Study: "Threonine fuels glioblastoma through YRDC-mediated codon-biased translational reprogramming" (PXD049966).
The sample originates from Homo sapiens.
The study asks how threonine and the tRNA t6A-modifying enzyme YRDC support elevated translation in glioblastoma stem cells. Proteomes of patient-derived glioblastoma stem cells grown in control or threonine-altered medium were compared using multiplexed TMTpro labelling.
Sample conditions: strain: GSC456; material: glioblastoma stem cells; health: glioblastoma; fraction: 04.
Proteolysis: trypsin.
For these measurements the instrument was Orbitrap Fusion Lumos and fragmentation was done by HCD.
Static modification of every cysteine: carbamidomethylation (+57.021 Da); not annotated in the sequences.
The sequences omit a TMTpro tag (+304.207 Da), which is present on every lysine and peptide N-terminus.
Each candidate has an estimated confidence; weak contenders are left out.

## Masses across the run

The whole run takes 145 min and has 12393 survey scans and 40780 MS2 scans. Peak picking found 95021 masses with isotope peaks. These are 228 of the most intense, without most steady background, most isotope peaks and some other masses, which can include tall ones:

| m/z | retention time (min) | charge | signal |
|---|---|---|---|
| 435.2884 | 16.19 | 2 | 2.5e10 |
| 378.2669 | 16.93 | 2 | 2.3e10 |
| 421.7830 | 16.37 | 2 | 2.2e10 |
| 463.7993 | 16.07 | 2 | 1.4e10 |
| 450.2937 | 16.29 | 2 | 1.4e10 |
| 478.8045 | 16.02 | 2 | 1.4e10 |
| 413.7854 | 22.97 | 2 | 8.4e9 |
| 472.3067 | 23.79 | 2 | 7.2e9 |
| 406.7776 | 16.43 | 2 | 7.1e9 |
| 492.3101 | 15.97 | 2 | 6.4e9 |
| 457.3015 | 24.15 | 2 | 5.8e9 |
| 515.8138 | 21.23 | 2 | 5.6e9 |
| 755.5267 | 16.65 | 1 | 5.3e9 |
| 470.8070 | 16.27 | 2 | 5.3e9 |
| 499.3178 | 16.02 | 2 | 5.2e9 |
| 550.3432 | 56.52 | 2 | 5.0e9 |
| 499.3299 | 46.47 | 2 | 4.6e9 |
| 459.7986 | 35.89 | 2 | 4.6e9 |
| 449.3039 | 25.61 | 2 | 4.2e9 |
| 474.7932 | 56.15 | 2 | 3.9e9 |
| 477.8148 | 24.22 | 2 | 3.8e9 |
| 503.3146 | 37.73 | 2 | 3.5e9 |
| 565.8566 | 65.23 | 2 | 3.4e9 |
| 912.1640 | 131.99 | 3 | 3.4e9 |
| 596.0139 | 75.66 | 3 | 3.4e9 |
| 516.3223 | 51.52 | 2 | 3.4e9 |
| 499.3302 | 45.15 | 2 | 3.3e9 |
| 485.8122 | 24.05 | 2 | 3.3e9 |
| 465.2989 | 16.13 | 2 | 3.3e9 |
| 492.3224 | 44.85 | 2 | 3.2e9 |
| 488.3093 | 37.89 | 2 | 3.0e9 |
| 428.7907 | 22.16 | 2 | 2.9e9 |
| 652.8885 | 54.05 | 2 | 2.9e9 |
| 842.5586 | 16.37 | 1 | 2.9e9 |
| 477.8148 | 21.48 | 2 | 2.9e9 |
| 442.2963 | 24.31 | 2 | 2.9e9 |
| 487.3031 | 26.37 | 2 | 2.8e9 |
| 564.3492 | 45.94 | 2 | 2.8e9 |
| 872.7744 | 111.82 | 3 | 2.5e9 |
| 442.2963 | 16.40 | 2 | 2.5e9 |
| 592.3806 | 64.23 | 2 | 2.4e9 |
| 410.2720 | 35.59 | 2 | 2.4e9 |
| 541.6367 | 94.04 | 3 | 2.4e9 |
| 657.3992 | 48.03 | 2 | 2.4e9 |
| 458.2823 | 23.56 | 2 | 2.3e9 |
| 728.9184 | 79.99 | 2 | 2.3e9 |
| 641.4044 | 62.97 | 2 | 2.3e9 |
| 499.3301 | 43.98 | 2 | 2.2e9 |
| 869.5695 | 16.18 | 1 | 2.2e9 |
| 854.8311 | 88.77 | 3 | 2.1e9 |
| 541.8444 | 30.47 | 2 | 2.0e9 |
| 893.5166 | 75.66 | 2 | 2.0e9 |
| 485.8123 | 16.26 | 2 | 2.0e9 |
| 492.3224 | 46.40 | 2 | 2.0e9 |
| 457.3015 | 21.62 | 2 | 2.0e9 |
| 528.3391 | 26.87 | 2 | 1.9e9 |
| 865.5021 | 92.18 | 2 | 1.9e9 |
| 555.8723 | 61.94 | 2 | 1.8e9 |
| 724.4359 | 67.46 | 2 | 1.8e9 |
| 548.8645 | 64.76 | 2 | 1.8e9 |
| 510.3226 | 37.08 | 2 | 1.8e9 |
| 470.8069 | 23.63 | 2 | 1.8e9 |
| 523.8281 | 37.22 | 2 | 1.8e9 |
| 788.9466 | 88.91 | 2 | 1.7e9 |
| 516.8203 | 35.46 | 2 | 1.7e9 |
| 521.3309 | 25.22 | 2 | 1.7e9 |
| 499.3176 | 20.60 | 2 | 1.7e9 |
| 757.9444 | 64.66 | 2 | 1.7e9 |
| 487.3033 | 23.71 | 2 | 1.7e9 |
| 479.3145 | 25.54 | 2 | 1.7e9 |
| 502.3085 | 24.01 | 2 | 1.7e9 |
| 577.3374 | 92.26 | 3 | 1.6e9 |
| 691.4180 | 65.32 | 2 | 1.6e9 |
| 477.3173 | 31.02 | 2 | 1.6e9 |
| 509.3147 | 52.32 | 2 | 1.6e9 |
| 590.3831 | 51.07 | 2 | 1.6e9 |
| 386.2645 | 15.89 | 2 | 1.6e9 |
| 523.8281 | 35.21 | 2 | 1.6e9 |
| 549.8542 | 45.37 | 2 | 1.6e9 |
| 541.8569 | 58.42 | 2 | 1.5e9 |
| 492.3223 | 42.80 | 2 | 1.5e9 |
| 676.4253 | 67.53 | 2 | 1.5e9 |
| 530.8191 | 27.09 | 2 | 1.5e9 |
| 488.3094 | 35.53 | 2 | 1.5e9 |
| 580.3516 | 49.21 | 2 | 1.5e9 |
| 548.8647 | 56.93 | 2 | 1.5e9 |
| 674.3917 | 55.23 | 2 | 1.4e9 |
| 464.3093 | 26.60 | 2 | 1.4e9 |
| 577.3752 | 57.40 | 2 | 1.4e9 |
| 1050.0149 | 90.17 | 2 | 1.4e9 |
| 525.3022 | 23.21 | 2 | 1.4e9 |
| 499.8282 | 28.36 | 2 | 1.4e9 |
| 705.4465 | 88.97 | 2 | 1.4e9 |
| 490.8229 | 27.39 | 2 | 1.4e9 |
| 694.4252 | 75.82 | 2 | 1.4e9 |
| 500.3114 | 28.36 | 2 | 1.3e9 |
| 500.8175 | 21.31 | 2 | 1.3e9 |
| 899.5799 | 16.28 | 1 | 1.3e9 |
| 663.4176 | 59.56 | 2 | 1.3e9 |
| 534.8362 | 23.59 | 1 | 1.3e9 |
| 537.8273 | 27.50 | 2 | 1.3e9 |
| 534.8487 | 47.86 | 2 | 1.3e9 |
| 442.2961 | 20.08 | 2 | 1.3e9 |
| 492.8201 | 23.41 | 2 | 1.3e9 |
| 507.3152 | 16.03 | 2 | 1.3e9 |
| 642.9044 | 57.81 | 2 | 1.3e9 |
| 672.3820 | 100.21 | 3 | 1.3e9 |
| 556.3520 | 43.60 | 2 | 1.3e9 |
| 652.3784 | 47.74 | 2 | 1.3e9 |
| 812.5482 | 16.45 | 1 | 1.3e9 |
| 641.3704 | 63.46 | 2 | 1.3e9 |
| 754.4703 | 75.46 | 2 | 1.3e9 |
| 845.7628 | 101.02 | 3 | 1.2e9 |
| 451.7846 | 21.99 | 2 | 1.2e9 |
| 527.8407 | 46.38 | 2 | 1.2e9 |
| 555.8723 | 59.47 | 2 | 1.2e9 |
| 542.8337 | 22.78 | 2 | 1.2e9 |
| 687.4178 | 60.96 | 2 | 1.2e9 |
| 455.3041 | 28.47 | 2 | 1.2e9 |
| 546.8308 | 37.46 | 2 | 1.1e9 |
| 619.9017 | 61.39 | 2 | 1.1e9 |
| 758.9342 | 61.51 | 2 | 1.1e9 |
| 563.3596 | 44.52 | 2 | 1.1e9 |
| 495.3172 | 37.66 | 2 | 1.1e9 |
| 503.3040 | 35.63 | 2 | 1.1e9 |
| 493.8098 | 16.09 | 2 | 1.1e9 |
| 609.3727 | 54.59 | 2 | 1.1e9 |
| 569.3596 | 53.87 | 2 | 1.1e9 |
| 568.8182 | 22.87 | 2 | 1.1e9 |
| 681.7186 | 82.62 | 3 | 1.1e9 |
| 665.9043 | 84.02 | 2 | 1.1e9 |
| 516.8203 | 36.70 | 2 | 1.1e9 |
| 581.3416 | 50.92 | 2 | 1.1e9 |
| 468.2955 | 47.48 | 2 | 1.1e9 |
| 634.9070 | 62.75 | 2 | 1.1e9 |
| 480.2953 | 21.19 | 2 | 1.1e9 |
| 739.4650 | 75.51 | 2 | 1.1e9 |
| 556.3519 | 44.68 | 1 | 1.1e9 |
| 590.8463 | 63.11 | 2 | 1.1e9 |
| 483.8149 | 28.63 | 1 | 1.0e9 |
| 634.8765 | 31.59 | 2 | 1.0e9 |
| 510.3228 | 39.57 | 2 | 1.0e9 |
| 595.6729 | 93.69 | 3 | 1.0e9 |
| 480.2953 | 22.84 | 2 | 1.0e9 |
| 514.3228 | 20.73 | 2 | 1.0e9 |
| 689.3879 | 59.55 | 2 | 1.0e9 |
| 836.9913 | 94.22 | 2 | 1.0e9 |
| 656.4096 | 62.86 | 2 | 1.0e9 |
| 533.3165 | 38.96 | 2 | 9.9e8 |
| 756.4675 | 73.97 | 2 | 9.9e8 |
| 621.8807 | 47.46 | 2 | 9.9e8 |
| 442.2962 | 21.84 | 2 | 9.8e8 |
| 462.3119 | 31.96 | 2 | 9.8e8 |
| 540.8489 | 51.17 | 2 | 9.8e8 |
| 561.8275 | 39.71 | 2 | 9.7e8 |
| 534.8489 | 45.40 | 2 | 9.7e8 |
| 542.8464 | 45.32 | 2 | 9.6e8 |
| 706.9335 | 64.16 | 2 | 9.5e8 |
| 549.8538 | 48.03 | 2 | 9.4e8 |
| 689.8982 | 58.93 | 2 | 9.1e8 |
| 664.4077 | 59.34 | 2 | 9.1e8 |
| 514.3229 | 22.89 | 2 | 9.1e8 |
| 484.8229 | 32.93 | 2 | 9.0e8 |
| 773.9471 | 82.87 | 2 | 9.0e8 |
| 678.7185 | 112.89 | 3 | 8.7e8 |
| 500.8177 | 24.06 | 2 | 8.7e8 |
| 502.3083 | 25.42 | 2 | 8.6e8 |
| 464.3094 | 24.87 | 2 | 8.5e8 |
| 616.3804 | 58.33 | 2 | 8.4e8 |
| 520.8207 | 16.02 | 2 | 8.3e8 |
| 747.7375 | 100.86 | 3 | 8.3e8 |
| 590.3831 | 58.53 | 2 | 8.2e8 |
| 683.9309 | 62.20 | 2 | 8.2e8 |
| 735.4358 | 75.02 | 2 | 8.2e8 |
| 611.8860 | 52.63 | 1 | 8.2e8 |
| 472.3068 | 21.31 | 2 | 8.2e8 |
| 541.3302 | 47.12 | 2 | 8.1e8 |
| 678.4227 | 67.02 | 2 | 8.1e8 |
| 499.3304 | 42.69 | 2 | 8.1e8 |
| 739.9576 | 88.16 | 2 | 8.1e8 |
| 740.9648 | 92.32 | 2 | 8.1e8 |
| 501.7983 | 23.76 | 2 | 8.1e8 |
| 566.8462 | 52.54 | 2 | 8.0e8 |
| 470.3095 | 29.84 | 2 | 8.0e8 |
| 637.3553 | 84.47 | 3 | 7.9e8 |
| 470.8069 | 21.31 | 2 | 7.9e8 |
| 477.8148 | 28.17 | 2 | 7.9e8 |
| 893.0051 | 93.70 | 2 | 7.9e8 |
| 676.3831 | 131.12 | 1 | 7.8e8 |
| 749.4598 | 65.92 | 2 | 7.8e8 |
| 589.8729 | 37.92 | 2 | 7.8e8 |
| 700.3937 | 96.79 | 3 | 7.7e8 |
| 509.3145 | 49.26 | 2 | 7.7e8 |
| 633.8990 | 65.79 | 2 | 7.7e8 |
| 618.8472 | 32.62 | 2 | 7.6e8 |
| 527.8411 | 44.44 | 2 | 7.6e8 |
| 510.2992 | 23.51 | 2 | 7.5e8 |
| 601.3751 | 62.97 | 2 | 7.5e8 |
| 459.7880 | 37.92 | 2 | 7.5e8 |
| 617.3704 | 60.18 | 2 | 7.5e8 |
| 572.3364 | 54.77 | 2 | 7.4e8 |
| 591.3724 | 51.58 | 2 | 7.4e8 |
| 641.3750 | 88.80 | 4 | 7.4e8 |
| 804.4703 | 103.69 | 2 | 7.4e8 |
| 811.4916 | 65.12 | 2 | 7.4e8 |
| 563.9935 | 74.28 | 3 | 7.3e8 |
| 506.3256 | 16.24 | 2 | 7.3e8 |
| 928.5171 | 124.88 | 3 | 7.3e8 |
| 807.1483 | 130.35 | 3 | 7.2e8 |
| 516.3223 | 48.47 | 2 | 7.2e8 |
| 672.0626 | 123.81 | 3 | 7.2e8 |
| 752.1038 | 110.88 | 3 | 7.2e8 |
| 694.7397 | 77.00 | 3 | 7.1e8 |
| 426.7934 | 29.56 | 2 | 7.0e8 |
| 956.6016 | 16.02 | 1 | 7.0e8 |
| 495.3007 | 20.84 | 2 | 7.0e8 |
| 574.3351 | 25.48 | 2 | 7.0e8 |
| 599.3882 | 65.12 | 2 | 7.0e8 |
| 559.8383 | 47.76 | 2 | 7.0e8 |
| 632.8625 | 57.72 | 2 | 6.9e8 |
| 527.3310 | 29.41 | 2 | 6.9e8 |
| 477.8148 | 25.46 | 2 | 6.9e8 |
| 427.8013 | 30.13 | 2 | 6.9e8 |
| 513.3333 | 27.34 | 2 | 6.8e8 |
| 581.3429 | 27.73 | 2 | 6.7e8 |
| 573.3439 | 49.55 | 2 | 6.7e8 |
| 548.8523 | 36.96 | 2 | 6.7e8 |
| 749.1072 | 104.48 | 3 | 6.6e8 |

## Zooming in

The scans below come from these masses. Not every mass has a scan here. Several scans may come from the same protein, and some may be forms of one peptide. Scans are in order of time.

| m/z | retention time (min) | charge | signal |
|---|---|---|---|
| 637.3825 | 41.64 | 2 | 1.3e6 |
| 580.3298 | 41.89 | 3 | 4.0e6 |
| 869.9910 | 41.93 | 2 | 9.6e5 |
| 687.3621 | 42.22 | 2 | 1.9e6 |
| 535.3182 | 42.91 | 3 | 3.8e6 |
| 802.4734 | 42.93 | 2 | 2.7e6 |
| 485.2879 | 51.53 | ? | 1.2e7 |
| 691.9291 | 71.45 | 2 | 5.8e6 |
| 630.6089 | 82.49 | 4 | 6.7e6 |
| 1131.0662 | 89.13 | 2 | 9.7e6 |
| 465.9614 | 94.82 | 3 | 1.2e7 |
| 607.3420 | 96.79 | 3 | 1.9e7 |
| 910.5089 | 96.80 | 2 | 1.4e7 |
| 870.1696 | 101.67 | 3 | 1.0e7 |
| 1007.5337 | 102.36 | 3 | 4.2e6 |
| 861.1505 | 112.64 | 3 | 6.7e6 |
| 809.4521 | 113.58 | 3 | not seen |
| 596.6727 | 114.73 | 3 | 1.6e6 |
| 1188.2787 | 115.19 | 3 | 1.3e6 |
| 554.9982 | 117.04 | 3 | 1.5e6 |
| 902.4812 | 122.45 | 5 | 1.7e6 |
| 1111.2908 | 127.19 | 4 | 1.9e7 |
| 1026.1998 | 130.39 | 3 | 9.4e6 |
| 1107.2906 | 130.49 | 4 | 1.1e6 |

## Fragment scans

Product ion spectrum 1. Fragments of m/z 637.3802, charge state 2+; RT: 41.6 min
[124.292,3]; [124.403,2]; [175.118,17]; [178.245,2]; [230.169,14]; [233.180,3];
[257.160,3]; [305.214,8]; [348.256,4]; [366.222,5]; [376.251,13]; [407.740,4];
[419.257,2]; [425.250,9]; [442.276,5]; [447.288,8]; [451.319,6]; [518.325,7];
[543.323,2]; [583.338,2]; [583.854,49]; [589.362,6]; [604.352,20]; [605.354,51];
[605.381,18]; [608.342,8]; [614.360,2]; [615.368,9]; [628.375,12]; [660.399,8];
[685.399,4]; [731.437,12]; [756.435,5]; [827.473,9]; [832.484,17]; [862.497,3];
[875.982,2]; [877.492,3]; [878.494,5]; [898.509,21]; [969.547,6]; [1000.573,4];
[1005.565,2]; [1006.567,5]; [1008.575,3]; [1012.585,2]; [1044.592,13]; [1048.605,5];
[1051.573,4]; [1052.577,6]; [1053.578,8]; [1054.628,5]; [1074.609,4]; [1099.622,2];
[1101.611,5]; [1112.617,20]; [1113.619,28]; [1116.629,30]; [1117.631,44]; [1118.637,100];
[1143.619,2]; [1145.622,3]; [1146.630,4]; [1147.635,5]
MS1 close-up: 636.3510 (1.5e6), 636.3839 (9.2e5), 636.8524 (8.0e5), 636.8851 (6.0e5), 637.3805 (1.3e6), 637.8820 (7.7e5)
Peptide call: AAAAAATPAVR
Conf.: 99%
Source protein: Polyadenylate-binding protein 1 (PABPC1, P11940) (or a close relative)
Peak assignments:
y1	175.118
y4	442.276
y5	543.323
y6	614.360
y7	685.399
y8	756.435
y9	827.473
y10	898.509
b1	376.251
b2	447.288
b3	518.325
b4	589.362
b5	660.399
b6	731.437
b7	832.484
b9	1000.573
y2-17	257.160
y4-17	425.250
a1	348.256
p-18(2+)	628.375
whole tag	305.214

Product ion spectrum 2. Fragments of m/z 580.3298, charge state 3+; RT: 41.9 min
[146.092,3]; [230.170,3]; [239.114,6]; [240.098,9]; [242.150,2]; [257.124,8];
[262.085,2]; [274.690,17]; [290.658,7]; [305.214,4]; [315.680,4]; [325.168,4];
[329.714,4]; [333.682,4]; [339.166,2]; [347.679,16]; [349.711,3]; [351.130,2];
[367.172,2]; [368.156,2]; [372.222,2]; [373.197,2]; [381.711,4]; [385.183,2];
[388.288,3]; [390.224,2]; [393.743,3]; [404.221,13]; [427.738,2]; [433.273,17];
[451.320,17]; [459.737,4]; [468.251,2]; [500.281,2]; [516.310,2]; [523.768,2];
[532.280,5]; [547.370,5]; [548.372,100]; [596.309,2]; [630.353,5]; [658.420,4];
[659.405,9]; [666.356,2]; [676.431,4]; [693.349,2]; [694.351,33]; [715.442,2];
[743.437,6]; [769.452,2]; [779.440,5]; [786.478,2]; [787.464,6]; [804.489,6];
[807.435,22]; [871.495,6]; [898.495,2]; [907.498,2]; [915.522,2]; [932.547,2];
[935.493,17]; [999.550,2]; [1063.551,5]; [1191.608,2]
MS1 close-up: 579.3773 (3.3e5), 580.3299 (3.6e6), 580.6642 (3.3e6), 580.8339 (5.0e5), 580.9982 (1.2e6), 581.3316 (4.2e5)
Peptide call: QM[Oxidation]NLQQQPK
Conf.: 99%
Source protein: Serine/threonine-protein kinase PAK 1 (PAK1, Q13153) (or a close relative)
Peak assignments:
y1	451.320
y2	548.372
y2(2+)	274.690
y3	676.431
y4	804.489
y5	932.547
b1	433.273
b3	694.351
b4	807.435
b5	935.493
b6	1063.551
b7	1191.608
y3-18	658.420
y3-17	659.405
y4-18	786.478
y4-17	787.464
y5-17	915.522
b2-64	516.310
b3-64	630.353
b4-64	743.437
b5-64	871.495
b6-64	999.550
a3	666.356
a4	779.440
a5	907.498
internal-LQ	242.150
internal-QQ	257.124
internal-M[Oxidation]N	262.085
internal-QQQ	385.183
whole tag	305.214

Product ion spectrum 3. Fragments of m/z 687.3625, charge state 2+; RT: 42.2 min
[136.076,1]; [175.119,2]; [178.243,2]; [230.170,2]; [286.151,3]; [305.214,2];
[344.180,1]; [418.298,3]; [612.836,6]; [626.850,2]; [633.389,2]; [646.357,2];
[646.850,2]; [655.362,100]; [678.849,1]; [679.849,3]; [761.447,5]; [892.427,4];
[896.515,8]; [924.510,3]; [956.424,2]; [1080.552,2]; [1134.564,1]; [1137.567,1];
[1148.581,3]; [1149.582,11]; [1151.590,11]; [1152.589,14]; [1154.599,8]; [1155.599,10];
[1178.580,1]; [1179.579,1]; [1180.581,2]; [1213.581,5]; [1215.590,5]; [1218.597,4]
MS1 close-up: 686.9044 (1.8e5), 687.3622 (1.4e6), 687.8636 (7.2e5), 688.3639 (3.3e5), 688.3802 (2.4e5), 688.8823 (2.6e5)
Peptide call: LTNQYM[Oxidation]QR
Conf.: 85%
Source protein: Polyadenylate-binding protein 1 (PABPC1, P11940) (or a close relative)
Peak assignments:
y1	175.119
y7	956.424
b1	418.298
b3	633.389
b4	761.447
b5	924.510
y2-17	286.151
y7-64	892.427
a5	896.515
p-64(2+)	655.362
p-17(2+)	678.849
Imm-Y	136.076
whole tag	305.214

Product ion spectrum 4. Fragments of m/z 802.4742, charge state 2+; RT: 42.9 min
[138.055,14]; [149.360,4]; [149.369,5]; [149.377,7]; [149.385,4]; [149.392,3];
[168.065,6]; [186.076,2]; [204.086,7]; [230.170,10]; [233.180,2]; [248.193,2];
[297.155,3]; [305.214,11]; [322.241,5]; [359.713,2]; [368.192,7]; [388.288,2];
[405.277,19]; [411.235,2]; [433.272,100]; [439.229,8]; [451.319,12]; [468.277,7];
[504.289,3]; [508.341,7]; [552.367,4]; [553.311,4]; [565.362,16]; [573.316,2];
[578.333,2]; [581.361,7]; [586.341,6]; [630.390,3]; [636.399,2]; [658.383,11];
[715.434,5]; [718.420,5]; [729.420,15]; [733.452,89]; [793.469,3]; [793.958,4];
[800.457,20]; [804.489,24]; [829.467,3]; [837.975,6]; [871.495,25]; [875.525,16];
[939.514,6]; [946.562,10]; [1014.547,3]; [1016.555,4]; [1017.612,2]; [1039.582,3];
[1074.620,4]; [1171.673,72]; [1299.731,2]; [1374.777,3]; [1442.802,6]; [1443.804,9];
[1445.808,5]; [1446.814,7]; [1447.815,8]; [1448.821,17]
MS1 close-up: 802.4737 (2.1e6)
Peptide call: QPGAAAAPAGGK
Conf.: 99%
Source protein: SWI/SNF-related matrix-associated actin-dependent regulator of chromatin subfamily E member 1-related (HMG20B, Q9P0W2)
Peak assignments:
y1	451.319
y2	508.341
y3	565.362
y4	636.399
y5	733.452
y6	804.489
y7	875.525
y8	946.562
y10	1074.620
y11	1171.673
y11(2+)	586.341
b1	433.272
b4	658.383
b5	729.420
b6	800.457
b7	871.495
b9	1039.582
a1	405.277
a4	630.390
p-18(2+)	793.469
p-17(2+)	793.958
internal-PGAA	297.155
internal-PGAAA	368.192
internal-PGAAAA	439.229
whole tag	305.214

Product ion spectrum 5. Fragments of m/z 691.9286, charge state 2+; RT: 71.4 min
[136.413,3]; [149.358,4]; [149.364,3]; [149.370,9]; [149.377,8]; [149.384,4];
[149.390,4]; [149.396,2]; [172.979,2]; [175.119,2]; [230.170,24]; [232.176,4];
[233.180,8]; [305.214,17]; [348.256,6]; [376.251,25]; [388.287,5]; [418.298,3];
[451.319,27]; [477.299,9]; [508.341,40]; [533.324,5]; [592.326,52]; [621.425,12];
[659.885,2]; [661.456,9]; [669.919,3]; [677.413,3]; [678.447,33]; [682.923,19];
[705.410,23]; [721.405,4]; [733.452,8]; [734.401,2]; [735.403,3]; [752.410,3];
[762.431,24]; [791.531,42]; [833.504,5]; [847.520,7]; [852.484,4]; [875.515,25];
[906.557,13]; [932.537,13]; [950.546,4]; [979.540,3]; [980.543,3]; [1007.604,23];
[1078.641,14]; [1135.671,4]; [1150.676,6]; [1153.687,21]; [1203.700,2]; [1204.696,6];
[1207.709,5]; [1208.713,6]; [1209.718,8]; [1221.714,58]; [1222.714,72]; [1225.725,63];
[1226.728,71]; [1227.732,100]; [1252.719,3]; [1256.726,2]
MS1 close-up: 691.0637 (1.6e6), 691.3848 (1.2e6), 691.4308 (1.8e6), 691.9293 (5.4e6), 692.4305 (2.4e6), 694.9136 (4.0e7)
Peptide call: ATDLGLGK
Conf.: 99%
Source protein: Proton-coupled zinc antiporter SLC30A9, mitochondrial (SLC30A9, Q6PML9)
Peak assignments:
y1	451.319
y2	508.341
y3	621.425
y4	678.447
y5	791.531
y6	906.557
y7	1007.604
b1	376.251
b2	477.299
b3	592.326
b4	705.410
b5	762.431
b6	875.515
b7	932.537
a1	348.256
a4	677.413
a6	847.520
p-18(2+)	682.923
whole tag	305.214

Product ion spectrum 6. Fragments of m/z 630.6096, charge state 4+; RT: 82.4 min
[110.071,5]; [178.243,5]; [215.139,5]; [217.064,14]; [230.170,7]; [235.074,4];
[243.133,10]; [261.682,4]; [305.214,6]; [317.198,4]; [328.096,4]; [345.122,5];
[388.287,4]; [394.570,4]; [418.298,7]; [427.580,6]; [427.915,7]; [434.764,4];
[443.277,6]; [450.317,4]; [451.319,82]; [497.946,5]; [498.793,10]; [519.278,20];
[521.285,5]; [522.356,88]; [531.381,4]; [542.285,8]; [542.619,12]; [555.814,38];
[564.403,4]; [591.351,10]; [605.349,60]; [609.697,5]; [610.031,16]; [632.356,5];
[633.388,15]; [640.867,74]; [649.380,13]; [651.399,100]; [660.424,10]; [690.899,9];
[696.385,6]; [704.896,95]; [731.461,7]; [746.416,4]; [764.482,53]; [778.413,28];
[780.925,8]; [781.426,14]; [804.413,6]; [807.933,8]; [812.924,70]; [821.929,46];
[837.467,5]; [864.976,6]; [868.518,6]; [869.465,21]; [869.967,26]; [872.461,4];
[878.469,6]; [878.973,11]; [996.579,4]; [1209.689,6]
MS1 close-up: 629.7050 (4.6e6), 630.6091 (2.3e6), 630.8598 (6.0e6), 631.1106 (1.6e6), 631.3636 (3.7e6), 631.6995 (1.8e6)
Peptide call: ILEAHQNVAQM[Oxidation]SLIEAK
Conf.: 99%
Source protein: Fermitin family homolog 2 (FERMT2, Q96AC1)
Peak assignments:
y1	451.319
y2	522.356
y2(2+)	261.682
y3	651.399
y4	764.482
b1	418.298
b2	531.381
b3	660.424
b4	731.461
b5	868.518
b5(2+)	434.764
b6	996.579
b6(2+)	498.793
b7(2+)	555.814
b8	1209.689
b8(2+)	605.349
b9(2+)	640.867
b10(2+)	704.896
b11(2+)	778.413
b12(2+)	821.929
b13(2+)	878.469
y3-18	633.388
y3-18(2+)	317.198
b9-17(2+)	632.356
b10-17(2+)	696.385
b12-18(2+)	812.924
b13-18(2+)	869.465
internal-LE-28	215.139
internal-M[Oxidation]S-18	217.064
internal-M[Oxidation]S	235.074
internal-LE	243.133
Imm-H	110.071
whole tag	305.214
b13-18(2+) M+1	869.967
b13(2+) M+1	878.973

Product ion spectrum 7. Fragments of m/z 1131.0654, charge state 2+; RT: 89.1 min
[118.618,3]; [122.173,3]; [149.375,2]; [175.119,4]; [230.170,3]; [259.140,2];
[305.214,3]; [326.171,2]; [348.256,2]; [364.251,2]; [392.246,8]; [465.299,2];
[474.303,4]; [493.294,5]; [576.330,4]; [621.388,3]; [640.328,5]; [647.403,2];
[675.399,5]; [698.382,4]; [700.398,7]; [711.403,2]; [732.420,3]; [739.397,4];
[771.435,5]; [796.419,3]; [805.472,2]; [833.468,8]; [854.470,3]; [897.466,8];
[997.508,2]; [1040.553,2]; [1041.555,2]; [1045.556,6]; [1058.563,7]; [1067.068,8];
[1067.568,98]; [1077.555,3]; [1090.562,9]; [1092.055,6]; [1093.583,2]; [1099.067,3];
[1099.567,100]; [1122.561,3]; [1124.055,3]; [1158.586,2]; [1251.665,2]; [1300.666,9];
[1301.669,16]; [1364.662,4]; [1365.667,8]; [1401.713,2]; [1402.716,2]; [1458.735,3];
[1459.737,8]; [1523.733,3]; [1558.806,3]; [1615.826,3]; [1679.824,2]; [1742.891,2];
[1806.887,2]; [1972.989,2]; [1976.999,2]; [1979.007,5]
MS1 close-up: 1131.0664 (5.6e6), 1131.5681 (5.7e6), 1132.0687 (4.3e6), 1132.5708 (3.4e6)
Peptide call: STM[Oxidation]VGTPYWM[Oxidation]APEVVTR
Conf.: 90%
Source protein: Serine/threonine-protein kinase PAK 1 (PAK1, Q13153) (or a close relative)
Peak assignments:
y1	175.119
y4	474.303
y6	700.398
y7	771.435
y11	1364.662
b1	392.246
b2	493.294
b3	640.328
b4	739.397
b5	796.419
b6	897.466
y2-17	259.140
y8-64	854.470
y9-64	1040.553
y11-64	1300.666
y12-64	1401.713
y13-64	1458.735
b3-64	576.330
b4-64	675.399
b5-64	732.420
b6-64	833.468
b8-64	1093.583
a1	364.251
a2	465.299
a4	711.403
p-64(2+)	1099.067
p-17(2+)	1122.561
whole tag	305.214
y9-64 M+1	1041.555
y12-64 M+1	1402.716

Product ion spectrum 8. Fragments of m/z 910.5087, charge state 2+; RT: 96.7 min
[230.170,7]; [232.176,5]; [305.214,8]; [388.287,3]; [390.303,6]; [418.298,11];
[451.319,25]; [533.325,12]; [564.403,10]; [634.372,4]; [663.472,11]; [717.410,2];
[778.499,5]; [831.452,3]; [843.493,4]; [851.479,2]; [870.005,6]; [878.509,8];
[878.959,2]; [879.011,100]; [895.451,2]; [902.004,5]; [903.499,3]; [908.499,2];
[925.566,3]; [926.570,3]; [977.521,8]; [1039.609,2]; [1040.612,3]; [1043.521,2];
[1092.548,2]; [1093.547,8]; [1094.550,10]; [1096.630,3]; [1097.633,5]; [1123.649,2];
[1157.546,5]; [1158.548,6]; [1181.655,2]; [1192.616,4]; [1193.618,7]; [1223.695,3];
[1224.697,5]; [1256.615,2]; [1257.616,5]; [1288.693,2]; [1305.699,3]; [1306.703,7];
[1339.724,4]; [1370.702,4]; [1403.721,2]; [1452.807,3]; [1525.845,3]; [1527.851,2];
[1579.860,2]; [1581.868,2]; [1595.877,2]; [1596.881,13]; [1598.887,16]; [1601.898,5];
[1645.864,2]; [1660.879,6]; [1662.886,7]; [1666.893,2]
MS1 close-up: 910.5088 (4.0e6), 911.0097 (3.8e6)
Peptide call: LDTM[Oxidation]NFDVIK
Conf.: 99%
Source protein: Polyadenylate-binding protein 1 (PABPC1, P11940) (or a close relative)
Peak assignments:
y1	451.319
y2	564.403
y3	663.472
y4	778.499
y5	925.566
y6	1039.609
b1	418.298
b2	533.325
b3	634.372
b5	895.451
b7	1157.546
b8	1256.615
y8-64	1223.695
b4-64	717.410
b5-64	831.452
b7-64	1093.547
b8-64	1192.616
b9-64	1305.699
a1	390.303
p-64(2+)	878.509
p-17(2+)	902.004
whole tag	305.214
y5 M+1	926.570
b7-64 M+1	1094.550
b7 M+1	1158.548

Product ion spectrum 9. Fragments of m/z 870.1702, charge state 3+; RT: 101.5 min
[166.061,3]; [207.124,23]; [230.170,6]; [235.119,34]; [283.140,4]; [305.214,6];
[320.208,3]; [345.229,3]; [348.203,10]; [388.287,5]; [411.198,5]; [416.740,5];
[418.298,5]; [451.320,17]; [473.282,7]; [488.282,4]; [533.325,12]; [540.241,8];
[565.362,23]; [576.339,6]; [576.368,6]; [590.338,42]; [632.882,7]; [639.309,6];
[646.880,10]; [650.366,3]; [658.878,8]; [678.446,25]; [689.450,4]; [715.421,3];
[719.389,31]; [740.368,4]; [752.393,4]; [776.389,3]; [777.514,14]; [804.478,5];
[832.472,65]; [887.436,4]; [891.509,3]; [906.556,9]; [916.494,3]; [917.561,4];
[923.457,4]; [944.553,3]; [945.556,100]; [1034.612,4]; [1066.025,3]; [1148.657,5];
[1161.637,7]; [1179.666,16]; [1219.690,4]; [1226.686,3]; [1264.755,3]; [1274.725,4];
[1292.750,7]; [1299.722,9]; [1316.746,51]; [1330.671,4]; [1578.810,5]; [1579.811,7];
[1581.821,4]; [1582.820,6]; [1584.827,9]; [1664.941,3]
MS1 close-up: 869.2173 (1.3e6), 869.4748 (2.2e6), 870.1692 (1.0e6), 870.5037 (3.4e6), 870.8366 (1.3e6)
Peptide call: LDGEIIPHIPANQEVLNK
Conf.: 99%
Source protein: Adenylosuccinate synthetase isozyme 2 (ADSS2, P30520)
Peak assignments:
y1	451.320
y2	565.362
y3	678.446
y4	777.514
y5	906.556
y6	1034.612
y7	1148.657
y8	1219.690
y9	1316.746
y9(2+)	658.878
y10(2+)	715.421
b1	418.298
b2	533.325
b4	719.389
b5	832.472
b6	945.556
b8	1179.666
b9	1292.750
b9(2+)	646.880
b14(2+)	916.494
y9-17	1299.722
y9-17(2+)	650.366
a5	804.478
a6	917.561
a9	1264.755
internal-PH-28	207.124
internal-PH	235.119
internal-PAN	283.140
internal-IPH	348.203
internal-PANQ	411.198
internal-PANQE	540.241
internal-PANQEV	639.309
whole tag	305.214

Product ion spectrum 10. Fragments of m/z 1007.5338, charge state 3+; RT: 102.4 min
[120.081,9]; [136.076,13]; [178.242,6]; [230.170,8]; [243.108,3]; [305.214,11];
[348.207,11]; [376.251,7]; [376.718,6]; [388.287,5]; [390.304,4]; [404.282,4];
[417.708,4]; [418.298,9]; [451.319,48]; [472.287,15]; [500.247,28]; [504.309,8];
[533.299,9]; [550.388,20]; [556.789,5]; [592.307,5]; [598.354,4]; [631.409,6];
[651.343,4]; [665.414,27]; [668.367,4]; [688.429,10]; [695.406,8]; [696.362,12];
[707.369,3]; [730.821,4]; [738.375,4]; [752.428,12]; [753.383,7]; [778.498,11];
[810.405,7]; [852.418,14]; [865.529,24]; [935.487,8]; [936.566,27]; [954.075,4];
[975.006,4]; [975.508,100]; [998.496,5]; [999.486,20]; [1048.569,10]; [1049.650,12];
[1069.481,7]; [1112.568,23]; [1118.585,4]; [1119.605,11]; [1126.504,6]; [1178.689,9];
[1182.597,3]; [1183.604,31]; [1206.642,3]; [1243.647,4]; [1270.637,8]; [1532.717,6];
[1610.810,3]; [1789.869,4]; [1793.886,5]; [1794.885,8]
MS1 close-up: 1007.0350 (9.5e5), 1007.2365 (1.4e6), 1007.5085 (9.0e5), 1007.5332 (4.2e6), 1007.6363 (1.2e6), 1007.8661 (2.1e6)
Peptide call: AQM[Oxidation]SNFLASTTNQQEIASLDVK
Conf.: 99%
Source protein: SWI/SNF-related matrix-associated actin-dependent regulator of chromatin subfamily D member 2 (SMARCD2, Q92925)
Peak assignments:
y1	451.319
y2	550.388
y3	665.414
y4	778.498
y5	865.529
y6	936.566
y7	1049.650
y8	1178.689
b1	376.251
b2	504.309
b3	651.343
b4	738.375
b5	852.418
b6	999.486
b7	1112.568
b8	1183.604
b9	1270.637
b6-64	935.487
b7-64	1048.569
b8-64	1119.605
b9-64	1206.642
internal-NQ	243.108
Imm-F	120.081
whole tag	305.214

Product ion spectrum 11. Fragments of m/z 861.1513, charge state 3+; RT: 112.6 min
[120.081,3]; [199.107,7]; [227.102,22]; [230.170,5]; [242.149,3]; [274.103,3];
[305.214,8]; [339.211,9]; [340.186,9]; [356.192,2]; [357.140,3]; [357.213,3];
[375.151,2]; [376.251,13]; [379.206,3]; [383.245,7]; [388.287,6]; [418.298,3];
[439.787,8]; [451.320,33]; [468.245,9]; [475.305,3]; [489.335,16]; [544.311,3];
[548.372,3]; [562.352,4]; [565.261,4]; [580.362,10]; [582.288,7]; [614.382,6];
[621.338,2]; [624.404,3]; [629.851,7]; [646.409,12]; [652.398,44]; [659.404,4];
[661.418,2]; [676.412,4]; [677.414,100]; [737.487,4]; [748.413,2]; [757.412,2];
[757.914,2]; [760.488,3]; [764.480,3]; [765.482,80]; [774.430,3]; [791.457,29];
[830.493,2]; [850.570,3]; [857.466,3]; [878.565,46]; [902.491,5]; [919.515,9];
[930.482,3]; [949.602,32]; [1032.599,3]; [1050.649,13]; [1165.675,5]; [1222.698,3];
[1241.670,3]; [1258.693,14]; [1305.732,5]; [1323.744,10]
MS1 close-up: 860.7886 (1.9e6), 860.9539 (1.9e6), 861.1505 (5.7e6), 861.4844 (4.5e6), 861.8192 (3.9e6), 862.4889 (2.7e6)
Peptide call: ALYLIATN[Deamidated]GTPELQNPEK
Conf.: 99%
Source protein: Serine/threonine-protein kinase PAK 1 (PAK1, Q13153) (or a close relative)
Peak assignments:
y1	451.320
y2	580.362
y3	677.414
y3(2+)	339.211
y4	791.457
y5	919.515
y6	1032.599
y8	1258.693
y8(2+)	629.851
b1	376.251
b2	489.335
b3	652.398
b4	765.482
b5	878.565
b6	949.602
b7	1050.649
b8	1165.675
b9	1222.698
b10	1323.744
y2-18	562.352
y3-18	659.404
y4-17	774.430
y5-17	902.491
y8-17	1241.670
y8-17(2+)	621.338
b10-18	1305.732
a3	624.404
a4	737.487
a5	850.570
internal-TP	199.107
internal-PE	227.102
internal-LQ	242.149
internal-TN[Deamidated]G	274.103
internal-PEL	340.186
internal-LQN	356.192
internal-TN[Deamidated]GT	375.151
internal-PELQ	468.245
internal-PELQN	582.288
whole tag	305.214

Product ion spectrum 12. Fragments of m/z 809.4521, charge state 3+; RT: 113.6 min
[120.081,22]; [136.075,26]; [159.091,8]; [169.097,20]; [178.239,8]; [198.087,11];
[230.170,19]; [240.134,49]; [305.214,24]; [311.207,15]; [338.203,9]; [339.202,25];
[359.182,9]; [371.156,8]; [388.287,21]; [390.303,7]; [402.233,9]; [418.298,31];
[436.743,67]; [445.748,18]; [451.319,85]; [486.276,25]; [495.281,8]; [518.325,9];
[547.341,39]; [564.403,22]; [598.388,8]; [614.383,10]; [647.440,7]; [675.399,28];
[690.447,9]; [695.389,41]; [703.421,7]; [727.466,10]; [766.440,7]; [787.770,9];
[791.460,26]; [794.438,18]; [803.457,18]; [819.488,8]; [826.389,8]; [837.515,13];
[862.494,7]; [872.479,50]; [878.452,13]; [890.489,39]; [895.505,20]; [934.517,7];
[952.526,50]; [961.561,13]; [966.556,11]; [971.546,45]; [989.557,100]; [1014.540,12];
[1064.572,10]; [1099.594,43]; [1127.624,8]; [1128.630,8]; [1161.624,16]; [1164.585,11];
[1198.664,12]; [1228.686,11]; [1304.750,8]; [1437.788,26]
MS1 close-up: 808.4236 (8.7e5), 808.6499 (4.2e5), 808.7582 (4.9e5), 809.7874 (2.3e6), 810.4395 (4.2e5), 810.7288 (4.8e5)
Peptide call: LEQQSVPAAVFGSLKED
Conf.: 99%
Source protein: Pre-mRNA-splicing factor SYF1 (XAB2, Q9HCS7)
Peak assignments:
y3	695.389
y5	895.505
y6	952.526
y7	1099.594
y8	1198.664
y11	1437.788
b1	418.298
b2	547.341
b3	675.399
b4	803.457
b5	890.489
b6	989.557
b9	1228.686
y6-18	934.517
b5-18	872.479
b6-18	971.546
a1	390.303
a5	862.494
a6	961.561
internal-PA	169.097
internal-PAA	240.134
internal-VPAA	339.202
internal-GSLK	690.447
Imm-F	120.081
whole tag	305.214

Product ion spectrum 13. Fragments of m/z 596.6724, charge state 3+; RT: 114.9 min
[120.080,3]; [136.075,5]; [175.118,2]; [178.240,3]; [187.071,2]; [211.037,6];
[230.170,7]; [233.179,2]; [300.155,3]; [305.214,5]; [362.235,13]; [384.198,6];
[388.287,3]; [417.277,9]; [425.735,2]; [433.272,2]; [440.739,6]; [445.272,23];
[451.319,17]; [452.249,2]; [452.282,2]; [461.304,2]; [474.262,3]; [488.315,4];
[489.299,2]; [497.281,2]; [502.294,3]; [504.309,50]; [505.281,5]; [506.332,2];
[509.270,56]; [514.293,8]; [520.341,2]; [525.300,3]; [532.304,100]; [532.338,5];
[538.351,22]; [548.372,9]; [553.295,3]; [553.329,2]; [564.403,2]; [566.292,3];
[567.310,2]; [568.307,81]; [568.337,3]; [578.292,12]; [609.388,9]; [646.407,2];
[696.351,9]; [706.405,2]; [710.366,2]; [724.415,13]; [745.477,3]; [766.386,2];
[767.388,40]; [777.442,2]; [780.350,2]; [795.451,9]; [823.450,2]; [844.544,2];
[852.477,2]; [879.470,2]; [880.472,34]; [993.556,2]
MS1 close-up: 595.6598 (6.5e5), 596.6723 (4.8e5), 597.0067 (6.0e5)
Peptide call: DFEALLADASK
Conf.: 98%
Source protein: Protein mono-ADP-ribosyltransferase PARP16 (PARP16, Q8N5Y8)
Peak assignments:
y1	451.319
y2	538.351
y3	609.388
y4	724.415
y5	795.451
b2	567.310
b3	696.351
b4	767.388
b5	880.472
b6	993.556
y2-18	520.341
y4-18	706.405
y5-18	777.442
a5	852.477
internal-LAD	300.155
Imm-F	120.080
whole tag	305.214

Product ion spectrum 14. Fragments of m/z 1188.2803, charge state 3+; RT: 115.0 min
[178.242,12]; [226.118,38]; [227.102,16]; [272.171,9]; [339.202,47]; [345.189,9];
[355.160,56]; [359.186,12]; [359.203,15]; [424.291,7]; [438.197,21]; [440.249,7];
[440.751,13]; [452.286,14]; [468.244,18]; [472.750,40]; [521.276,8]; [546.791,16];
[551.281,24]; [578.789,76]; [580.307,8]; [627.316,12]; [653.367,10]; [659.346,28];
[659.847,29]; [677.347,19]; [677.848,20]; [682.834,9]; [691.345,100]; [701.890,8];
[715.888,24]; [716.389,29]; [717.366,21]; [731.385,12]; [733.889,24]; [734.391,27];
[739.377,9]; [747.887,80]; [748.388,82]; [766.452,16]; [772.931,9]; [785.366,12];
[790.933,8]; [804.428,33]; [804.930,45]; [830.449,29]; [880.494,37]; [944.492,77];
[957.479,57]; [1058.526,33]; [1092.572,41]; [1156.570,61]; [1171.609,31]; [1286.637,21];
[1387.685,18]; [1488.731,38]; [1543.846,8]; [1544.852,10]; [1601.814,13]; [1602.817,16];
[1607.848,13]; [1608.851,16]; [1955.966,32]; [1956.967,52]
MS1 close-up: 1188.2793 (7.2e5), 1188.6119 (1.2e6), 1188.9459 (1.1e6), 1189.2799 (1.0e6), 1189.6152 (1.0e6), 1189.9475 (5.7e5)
Peptide call: M[Oxidation]QHLNPDPQLIPEQITTDITPECLVSPR
Conf.: 99%
Source protein: Fermitin family homolog 2 (FERMT2, Q96AC1)
Peak assignments:
y2	272.171
y3	359.203
y6	731.385
y8	957.479
y9	1058.526
y10	1171.609
y11	1286.637
y12	1387.685
y13	1488.731
y14	1601.814
y17	1955.966
b2	580.307
b3	717.366
b3(2+)	359.186
b4	830.449
b5	944.492
b5(2+)	472.750
b6(2+)	521.276
b7	1156.570
b7(2+)	578.789
b8(2+)	627.316
b9(2+)	691.345
b10(2+)	747.887
b11	1607.848
b11(2+)	804.428
b25(2+)	1602.817
b3-64	653.367
b4-64	766.452
b5-64	880.494
b7-64	1092.572
b9-17(2+)	682.834
b10-17(2+)	739.377
b11-64	1543.846
internal-PQ	226.118
internal-PE	227.102
internal-PQL	339.202
internal-PEQ	355.160
internal-PDPQ	438.197
internal-PQLI	452.286
internal-IPEQ	468.244
internal-PDPQL	551.281
b10(2+) M+1	748.388
b11(2+) M+1	804.930
b11-64 M+1	1544.852
b11 M+1	1608.851
y17 M+1	1956.967

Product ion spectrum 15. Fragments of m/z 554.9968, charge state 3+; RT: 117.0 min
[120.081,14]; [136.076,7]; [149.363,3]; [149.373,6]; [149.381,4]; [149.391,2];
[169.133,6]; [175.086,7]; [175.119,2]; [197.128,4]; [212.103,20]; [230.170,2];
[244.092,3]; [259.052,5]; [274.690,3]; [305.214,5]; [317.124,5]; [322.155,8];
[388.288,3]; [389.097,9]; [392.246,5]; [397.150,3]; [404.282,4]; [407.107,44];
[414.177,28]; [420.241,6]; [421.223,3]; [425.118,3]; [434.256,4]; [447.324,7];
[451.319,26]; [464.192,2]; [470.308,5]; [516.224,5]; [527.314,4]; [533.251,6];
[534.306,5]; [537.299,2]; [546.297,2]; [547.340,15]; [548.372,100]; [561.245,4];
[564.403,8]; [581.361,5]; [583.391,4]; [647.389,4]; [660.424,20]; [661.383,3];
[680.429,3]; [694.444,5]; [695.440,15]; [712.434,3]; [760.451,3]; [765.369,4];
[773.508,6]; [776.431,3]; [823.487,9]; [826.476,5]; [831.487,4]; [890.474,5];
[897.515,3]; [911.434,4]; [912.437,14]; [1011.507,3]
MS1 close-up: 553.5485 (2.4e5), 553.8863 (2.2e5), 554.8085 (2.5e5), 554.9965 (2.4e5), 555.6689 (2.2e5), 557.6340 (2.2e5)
Peptide call: ELIINEILVM[Oxidation]R
Conf.: 90%
Source protein: Serine/threonine-protein kinase PAK 1 (PAK1, Q13153) (or a close relative)
Peak assignments:
y1	175.119
y2	322.155
y3	421.223
y4	534.306
y5	647.389
y6	776.431
y7	890.474
b1	434.256
b2	547.340
b3	660.424
b4	773.508
y4-64	470.308
y5-64	583.391
y6-64	712.434
y7-64	826.476
whole tag	305.214

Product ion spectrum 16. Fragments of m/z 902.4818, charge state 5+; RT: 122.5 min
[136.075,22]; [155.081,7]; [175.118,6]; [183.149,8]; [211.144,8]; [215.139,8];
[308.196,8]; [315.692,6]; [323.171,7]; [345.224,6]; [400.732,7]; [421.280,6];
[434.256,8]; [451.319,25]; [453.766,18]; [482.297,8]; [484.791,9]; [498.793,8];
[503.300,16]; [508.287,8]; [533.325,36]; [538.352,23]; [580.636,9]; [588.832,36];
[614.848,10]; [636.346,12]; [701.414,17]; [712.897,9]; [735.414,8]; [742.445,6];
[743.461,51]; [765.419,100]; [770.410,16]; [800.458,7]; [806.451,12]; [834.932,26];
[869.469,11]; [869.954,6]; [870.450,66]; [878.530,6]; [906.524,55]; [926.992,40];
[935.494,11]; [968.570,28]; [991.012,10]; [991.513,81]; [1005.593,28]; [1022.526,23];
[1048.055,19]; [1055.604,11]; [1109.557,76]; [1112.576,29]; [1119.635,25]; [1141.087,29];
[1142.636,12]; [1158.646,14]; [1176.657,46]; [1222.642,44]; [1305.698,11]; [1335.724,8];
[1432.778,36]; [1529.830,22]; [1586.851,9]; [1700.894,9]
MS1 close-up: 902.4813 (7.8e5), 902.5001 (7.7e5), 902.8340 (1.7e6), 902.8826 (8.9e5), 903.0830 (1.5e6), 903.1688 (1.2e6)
Peptide call: KLDDQSEDEALELEGPLITPGSGSIYSSPGLYSK
Conf.: 90%
Source protein: Fermitin family homolog 2 (FERMT2, Q96AC1)
Peak assignments:
y1	451.319
y2	538.352
y3	701.414
y6	968.570
y6(2+)	484.791
y7	1055.604
y8	1142.636
y9	1305.698
b7(2+)	712.897
b8(2+)	770.410
b9(2+)	834.932
b10(2+)	870.450
b11(2+)	926.992
b12(2+)	991.513
b13(2+)	1048.055
b14(2+)	1112.576
b15(2+)	1141.087
Imm-Y	136.075
Another precursor seems to contribute: EVPLYVNGPPIISSEAVQYAVR, 3+, precursor 902.50. Ions: y1 175.118, y3 345.224, y4 508.287, b2 533.325, y5 636.346, y6 735.414, b4 743.461, y7 806.451, b5 906.524, y8 935.494, b6 1005.593, y9 1022.526, y10 1109.557, b7 1119.635, b8 1176.657, y11 1222.642, y12 1335.724, y13 1432.778, y14 1529.830, y15 1586.851, y16 1700.894

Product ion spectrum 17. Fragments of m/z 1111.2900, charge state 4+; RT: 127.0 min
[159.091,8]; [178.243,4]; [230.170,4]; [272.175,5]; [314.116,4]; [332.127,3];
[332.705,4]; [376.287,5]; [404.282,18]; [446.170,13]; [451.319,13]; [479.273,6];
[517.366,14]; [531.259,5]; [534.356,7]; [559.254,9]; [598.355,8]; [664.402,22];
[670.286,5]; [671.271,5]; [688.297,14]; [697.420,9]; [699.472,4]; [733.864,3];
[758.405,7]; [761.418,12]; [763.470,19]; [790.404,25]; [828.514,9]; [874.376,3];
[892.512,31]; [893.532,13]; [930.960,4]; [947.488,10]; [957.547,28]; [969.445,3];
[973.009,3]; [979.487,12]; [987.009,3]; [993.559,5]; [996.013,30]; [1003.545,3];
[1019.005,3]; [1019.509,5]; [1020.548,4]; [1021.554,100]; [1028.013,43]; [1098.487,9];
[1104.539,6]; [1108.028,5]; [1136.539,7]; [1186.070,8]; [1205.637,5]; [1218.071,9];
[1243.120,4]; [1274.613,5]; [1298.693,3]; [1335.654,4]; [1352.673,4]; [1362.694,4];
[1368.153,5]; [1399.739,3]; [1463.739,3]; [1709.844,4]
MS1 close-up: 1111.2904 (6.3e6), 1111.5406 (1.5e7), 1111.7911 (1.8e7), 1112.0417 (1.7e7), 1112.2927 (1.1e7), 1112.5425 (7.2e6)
Peptide call: VLM[Dioxidation]VEEPSMNLEWLYGCPPPYHTFEEPVYM[Oxidation]K
Conf.: 65%
Could also be: VLMVEEPSM[Dioxidation]NLEWLYGCPPPYHTFEEPVYM[Oxidation]K - 25%
Source protein: Cytochrome c oxidase subunit 1 (MT-CO1, P00395)
Peak assignments for the first candidate:
y1	451.319
y2	598.355
y3	761.418
y5	957.547
y5(2+)	479.273
y8	1362.694
y9	1463.739
y12(2+)	930.960
y13(2+)	979.487
y14(2+)	1028.013
y15(2+)	1108.028
y16(2+)	1136.539
y17(2+)	1218.071
y18(2+)	1274.613
b1	404.282
b2	517.366
b9	1352.673
y2-64	534.356
y3-64	697.420
y8-64	1298.693
y9-64	1399.739
y13-64(2+)	947.488
y14-64(2+)	996.013
y14-18(2+)	1019.005
y14-17(2+)	1019.509
y16-64(2+)	1104.539
y17-64(2+)	1186.070
a1	376.287
Imm-W	159.091

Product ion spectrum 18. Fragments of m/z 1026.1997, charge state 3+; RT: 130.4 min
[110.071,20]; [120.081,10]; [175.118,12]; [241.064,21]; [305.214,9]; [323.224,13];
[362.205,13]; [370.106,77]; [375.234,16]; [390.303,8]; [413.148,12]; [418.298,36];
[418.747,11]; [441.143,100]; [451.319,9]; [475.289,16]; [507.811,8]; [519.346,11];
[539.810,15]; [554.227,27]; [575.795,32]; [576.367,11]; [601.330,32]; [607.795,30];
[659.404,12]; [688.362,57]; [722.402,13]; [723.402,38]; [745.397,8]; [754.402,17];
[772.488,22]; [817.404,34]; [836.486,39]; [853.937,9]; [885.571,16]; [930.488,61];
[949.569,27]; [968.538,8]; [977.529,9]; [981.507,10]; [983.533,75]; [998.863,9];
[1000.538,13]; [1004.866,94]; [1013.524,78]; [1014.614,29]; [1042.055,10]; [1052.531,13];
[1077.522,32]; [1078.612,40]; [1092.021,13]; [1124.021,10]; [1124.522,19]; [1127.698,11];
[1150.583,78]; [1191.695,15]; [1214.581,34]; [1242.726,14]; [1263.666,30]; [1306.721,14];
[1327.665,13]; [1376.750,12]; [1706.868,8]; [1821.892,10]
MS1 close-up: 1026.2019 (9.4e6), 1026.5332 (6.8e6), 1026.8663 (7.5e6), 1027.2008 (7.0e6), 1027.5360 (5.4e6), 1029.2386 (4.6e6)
Peptide call: ITGM[Oxidation]LLEIDNSELLHM[Oxidation]LESPESLR
Conf.: 99%
Source protein: Polyadenylate-binding protein 1 (PABPC1, P11940) (or a close relative)
Peak assignments:
y1	175.118
y3	375.234
y5	601.330
y6	688.362
y7	817.404
y8	930.488
y9	1077.522
y10	1214.581
y10(2+)	607.795
y11	1327.665
b1	418.298
b2	519.346
b3	576.367
b4	723.402
b5	836.486
b6	949.569
b7	1078.612
b8	1191.695
b9	1306.721
b15(2+)	1000.538
y9-64	1013.524
y10-64	1150.583
y10-64(2+)	575.795
y11-64	1263.666
y12-64	1376.750
y15-64	1706.868
y16-64	1821.892
b4-64	659.404
b5-64	772.488
b6-64	885.571
b7-64	1014.614
b8-64	1127.698
b9-64	1242.726
a1	390.303
p-64(3+)	1004.866
Imm-H	110.071
whole tag	305.214

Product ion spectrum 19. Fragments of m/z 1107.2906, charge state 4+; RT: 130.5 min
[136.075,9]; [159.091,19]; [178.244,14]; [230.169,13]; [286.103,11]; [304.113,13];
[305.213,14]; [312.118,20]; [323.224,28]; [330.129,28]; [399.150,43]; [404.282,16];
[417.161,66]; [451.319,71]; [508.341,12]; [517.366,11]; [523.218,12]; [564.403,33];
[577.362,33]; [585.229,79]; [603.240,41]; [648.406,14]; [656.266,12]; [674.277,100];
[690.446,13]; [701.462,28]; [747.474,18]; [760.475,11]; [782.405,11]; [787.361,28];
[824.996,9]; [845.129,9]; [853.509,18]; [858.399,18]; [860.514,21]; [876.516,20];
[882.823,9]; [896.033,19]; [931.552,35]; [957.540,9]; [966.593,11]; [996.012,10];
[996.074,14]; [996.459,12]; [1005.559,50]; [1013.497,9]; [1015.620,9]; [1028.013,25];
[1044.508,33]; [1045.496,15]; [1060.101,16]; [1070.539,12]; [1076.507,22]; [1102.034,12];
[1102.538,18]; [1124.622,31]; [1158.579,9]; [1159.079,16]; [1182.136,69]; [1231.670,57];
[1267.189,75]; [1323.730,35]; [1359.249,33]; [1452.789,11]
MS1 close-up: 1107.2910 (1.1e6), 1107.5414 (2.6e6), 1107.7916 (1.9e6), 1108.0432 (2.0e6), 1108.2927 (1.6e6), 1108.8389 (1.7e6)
Peptide call: VLMVEEPSM[Oxidation]NLEWLYGCPPPYHTFEEPVYM[Oxidation]K
Conf.: 90%
Source protein: Cytochrome c oxidase subunit 1 (MT-CO1, P00395)
Peak assignments:
y1	451.319
y5	957.540
y14(2+)	1028.013
b1	404.282
b2	517.366
b3	648.406
b4	747.474
b5	876.516
b6	1005.559
y14-64(2+)	996.012
Imm-Y	136.075
Imm-W	159.091
whole tag	305.213

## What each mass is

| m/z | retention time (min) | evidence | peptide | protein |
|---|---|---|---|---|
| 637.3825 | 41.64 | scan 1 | AAAAAATPAVR | PABPC1 (or a close relative) |
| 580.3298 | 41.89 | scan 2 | QM[Oxidation]NLQQQPK | PAK1 (or a close relative) |
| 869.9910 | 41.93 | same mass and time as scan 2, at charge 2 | QM[Oxidation]NLQQQPK | PAK1 (or a close relative) |
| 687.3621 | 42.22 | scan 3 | LTNQYM[Oxidation]QR | PABPC1 (or a close relative) |
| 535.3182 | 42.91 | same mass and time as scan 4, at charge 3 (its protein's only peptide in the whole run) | QPGAAAAPAGGK | HMG20B (rests on one peptide) |
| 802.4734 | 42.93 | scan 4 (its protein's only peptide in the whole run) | QPGAAAAPAGGK | HMG20B (rests on one peptide) |
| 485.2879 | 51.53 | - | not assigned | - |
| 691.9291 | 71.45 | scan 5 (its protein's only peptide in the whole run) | ATDLGLGK | SLC30A9 (rests on one peptide) |
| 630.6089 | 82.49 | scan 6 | ILEAHQNVAQM[Oxidation]SLIEAK | FERMT2 |
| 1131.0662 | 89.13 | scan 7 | STM[Oxidation]VGTPYWM[Oxidation]APEVVTR | PAK1 (or a close relative) |
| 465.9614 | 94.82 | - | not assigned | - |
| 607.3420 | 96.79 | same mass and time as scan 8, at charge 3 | LDTM[Oxidation]NFDVIK | PABPC1 (or a close relative) |
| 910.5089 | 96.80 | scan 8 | LDTM[Oxidation]NFDVIK | PABPC1 (or a close relative) |
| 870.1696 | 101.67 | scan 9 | LDGEIIPHIPANQEVLNK | ADSS2 |
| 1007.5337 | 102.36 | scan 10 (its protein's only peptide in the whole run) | AQM[Oxidation]SNFLASTTNQQEIASLDVK | SMARCD2 (rests on one peptide) |
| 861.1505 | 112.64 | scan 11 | ALYLIATN[Deamidated]GTPELQNPEK | PAK1 (or a close relative) |
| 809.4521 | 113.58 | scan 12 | LEQQSVPAAVFGSLKED | XAB2 |
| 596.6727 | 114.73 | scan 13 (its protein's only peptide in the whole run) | DFEALLADASK | PARP16 (rests on one peptide) |
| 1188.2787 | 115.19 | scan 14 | M[Oxidation]QHLNPDPQLIPEQITTDITPECLVSPR | FERMT2 |
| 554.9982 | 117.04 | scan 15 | ELIINEILVM[Oxidation]R | PAK1 (or a close relative) |
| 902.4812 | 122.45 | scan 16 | KLDDQSEDEALELEGPLITPGSGSIYSSPGLYSK | FERMT2 |
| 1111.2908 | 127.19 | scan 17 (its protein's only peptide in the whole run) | VLM[Dioxidation]VEEPSMNLEWLYGCPPPYHTFEEPVYM[Oxidation]K (site uncertain) | MT-CO1 (rests on one peptide) |
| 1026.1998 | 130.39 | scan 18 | ITGM[Oxidation]LLEIDNSELLHM[Oxidation]LESPESLR | PABPC1 (or a close relative) |
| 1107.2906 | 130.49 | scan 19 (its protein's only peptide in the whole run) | VLMVEEPSM[Oxidation]NLEWLYGCPPPYHTFEEPVYM[Oxidation]K | MT-CO1 (rests on one peptide) |

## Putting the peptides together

- Scans 1, 3, 8 and 18: 4 peptides of Polyadenylate-binding protein 1 (PABPC1, P11940). These scans cover residues 69-78, 378-385, 496-506 and 581-604 of its 636 residues. Each could also come from a close relative.
- Scans 2, 7, 11 and 15: 4 peptides of Serine/threonine-protein kinase PAK 1 (PAK1, Q13153). These scans cover residues 300-308, 310-320, 422-438 and 472-489 of its 545 residues. Each could also come from a close relative.
- Scans 6, 14 and 16: 3 peptides of Fermitin family homolog 2 (FERMT2, Q96AC1). These scans cover residues 154-187, 498-525 and 539-555 of its 680 residues.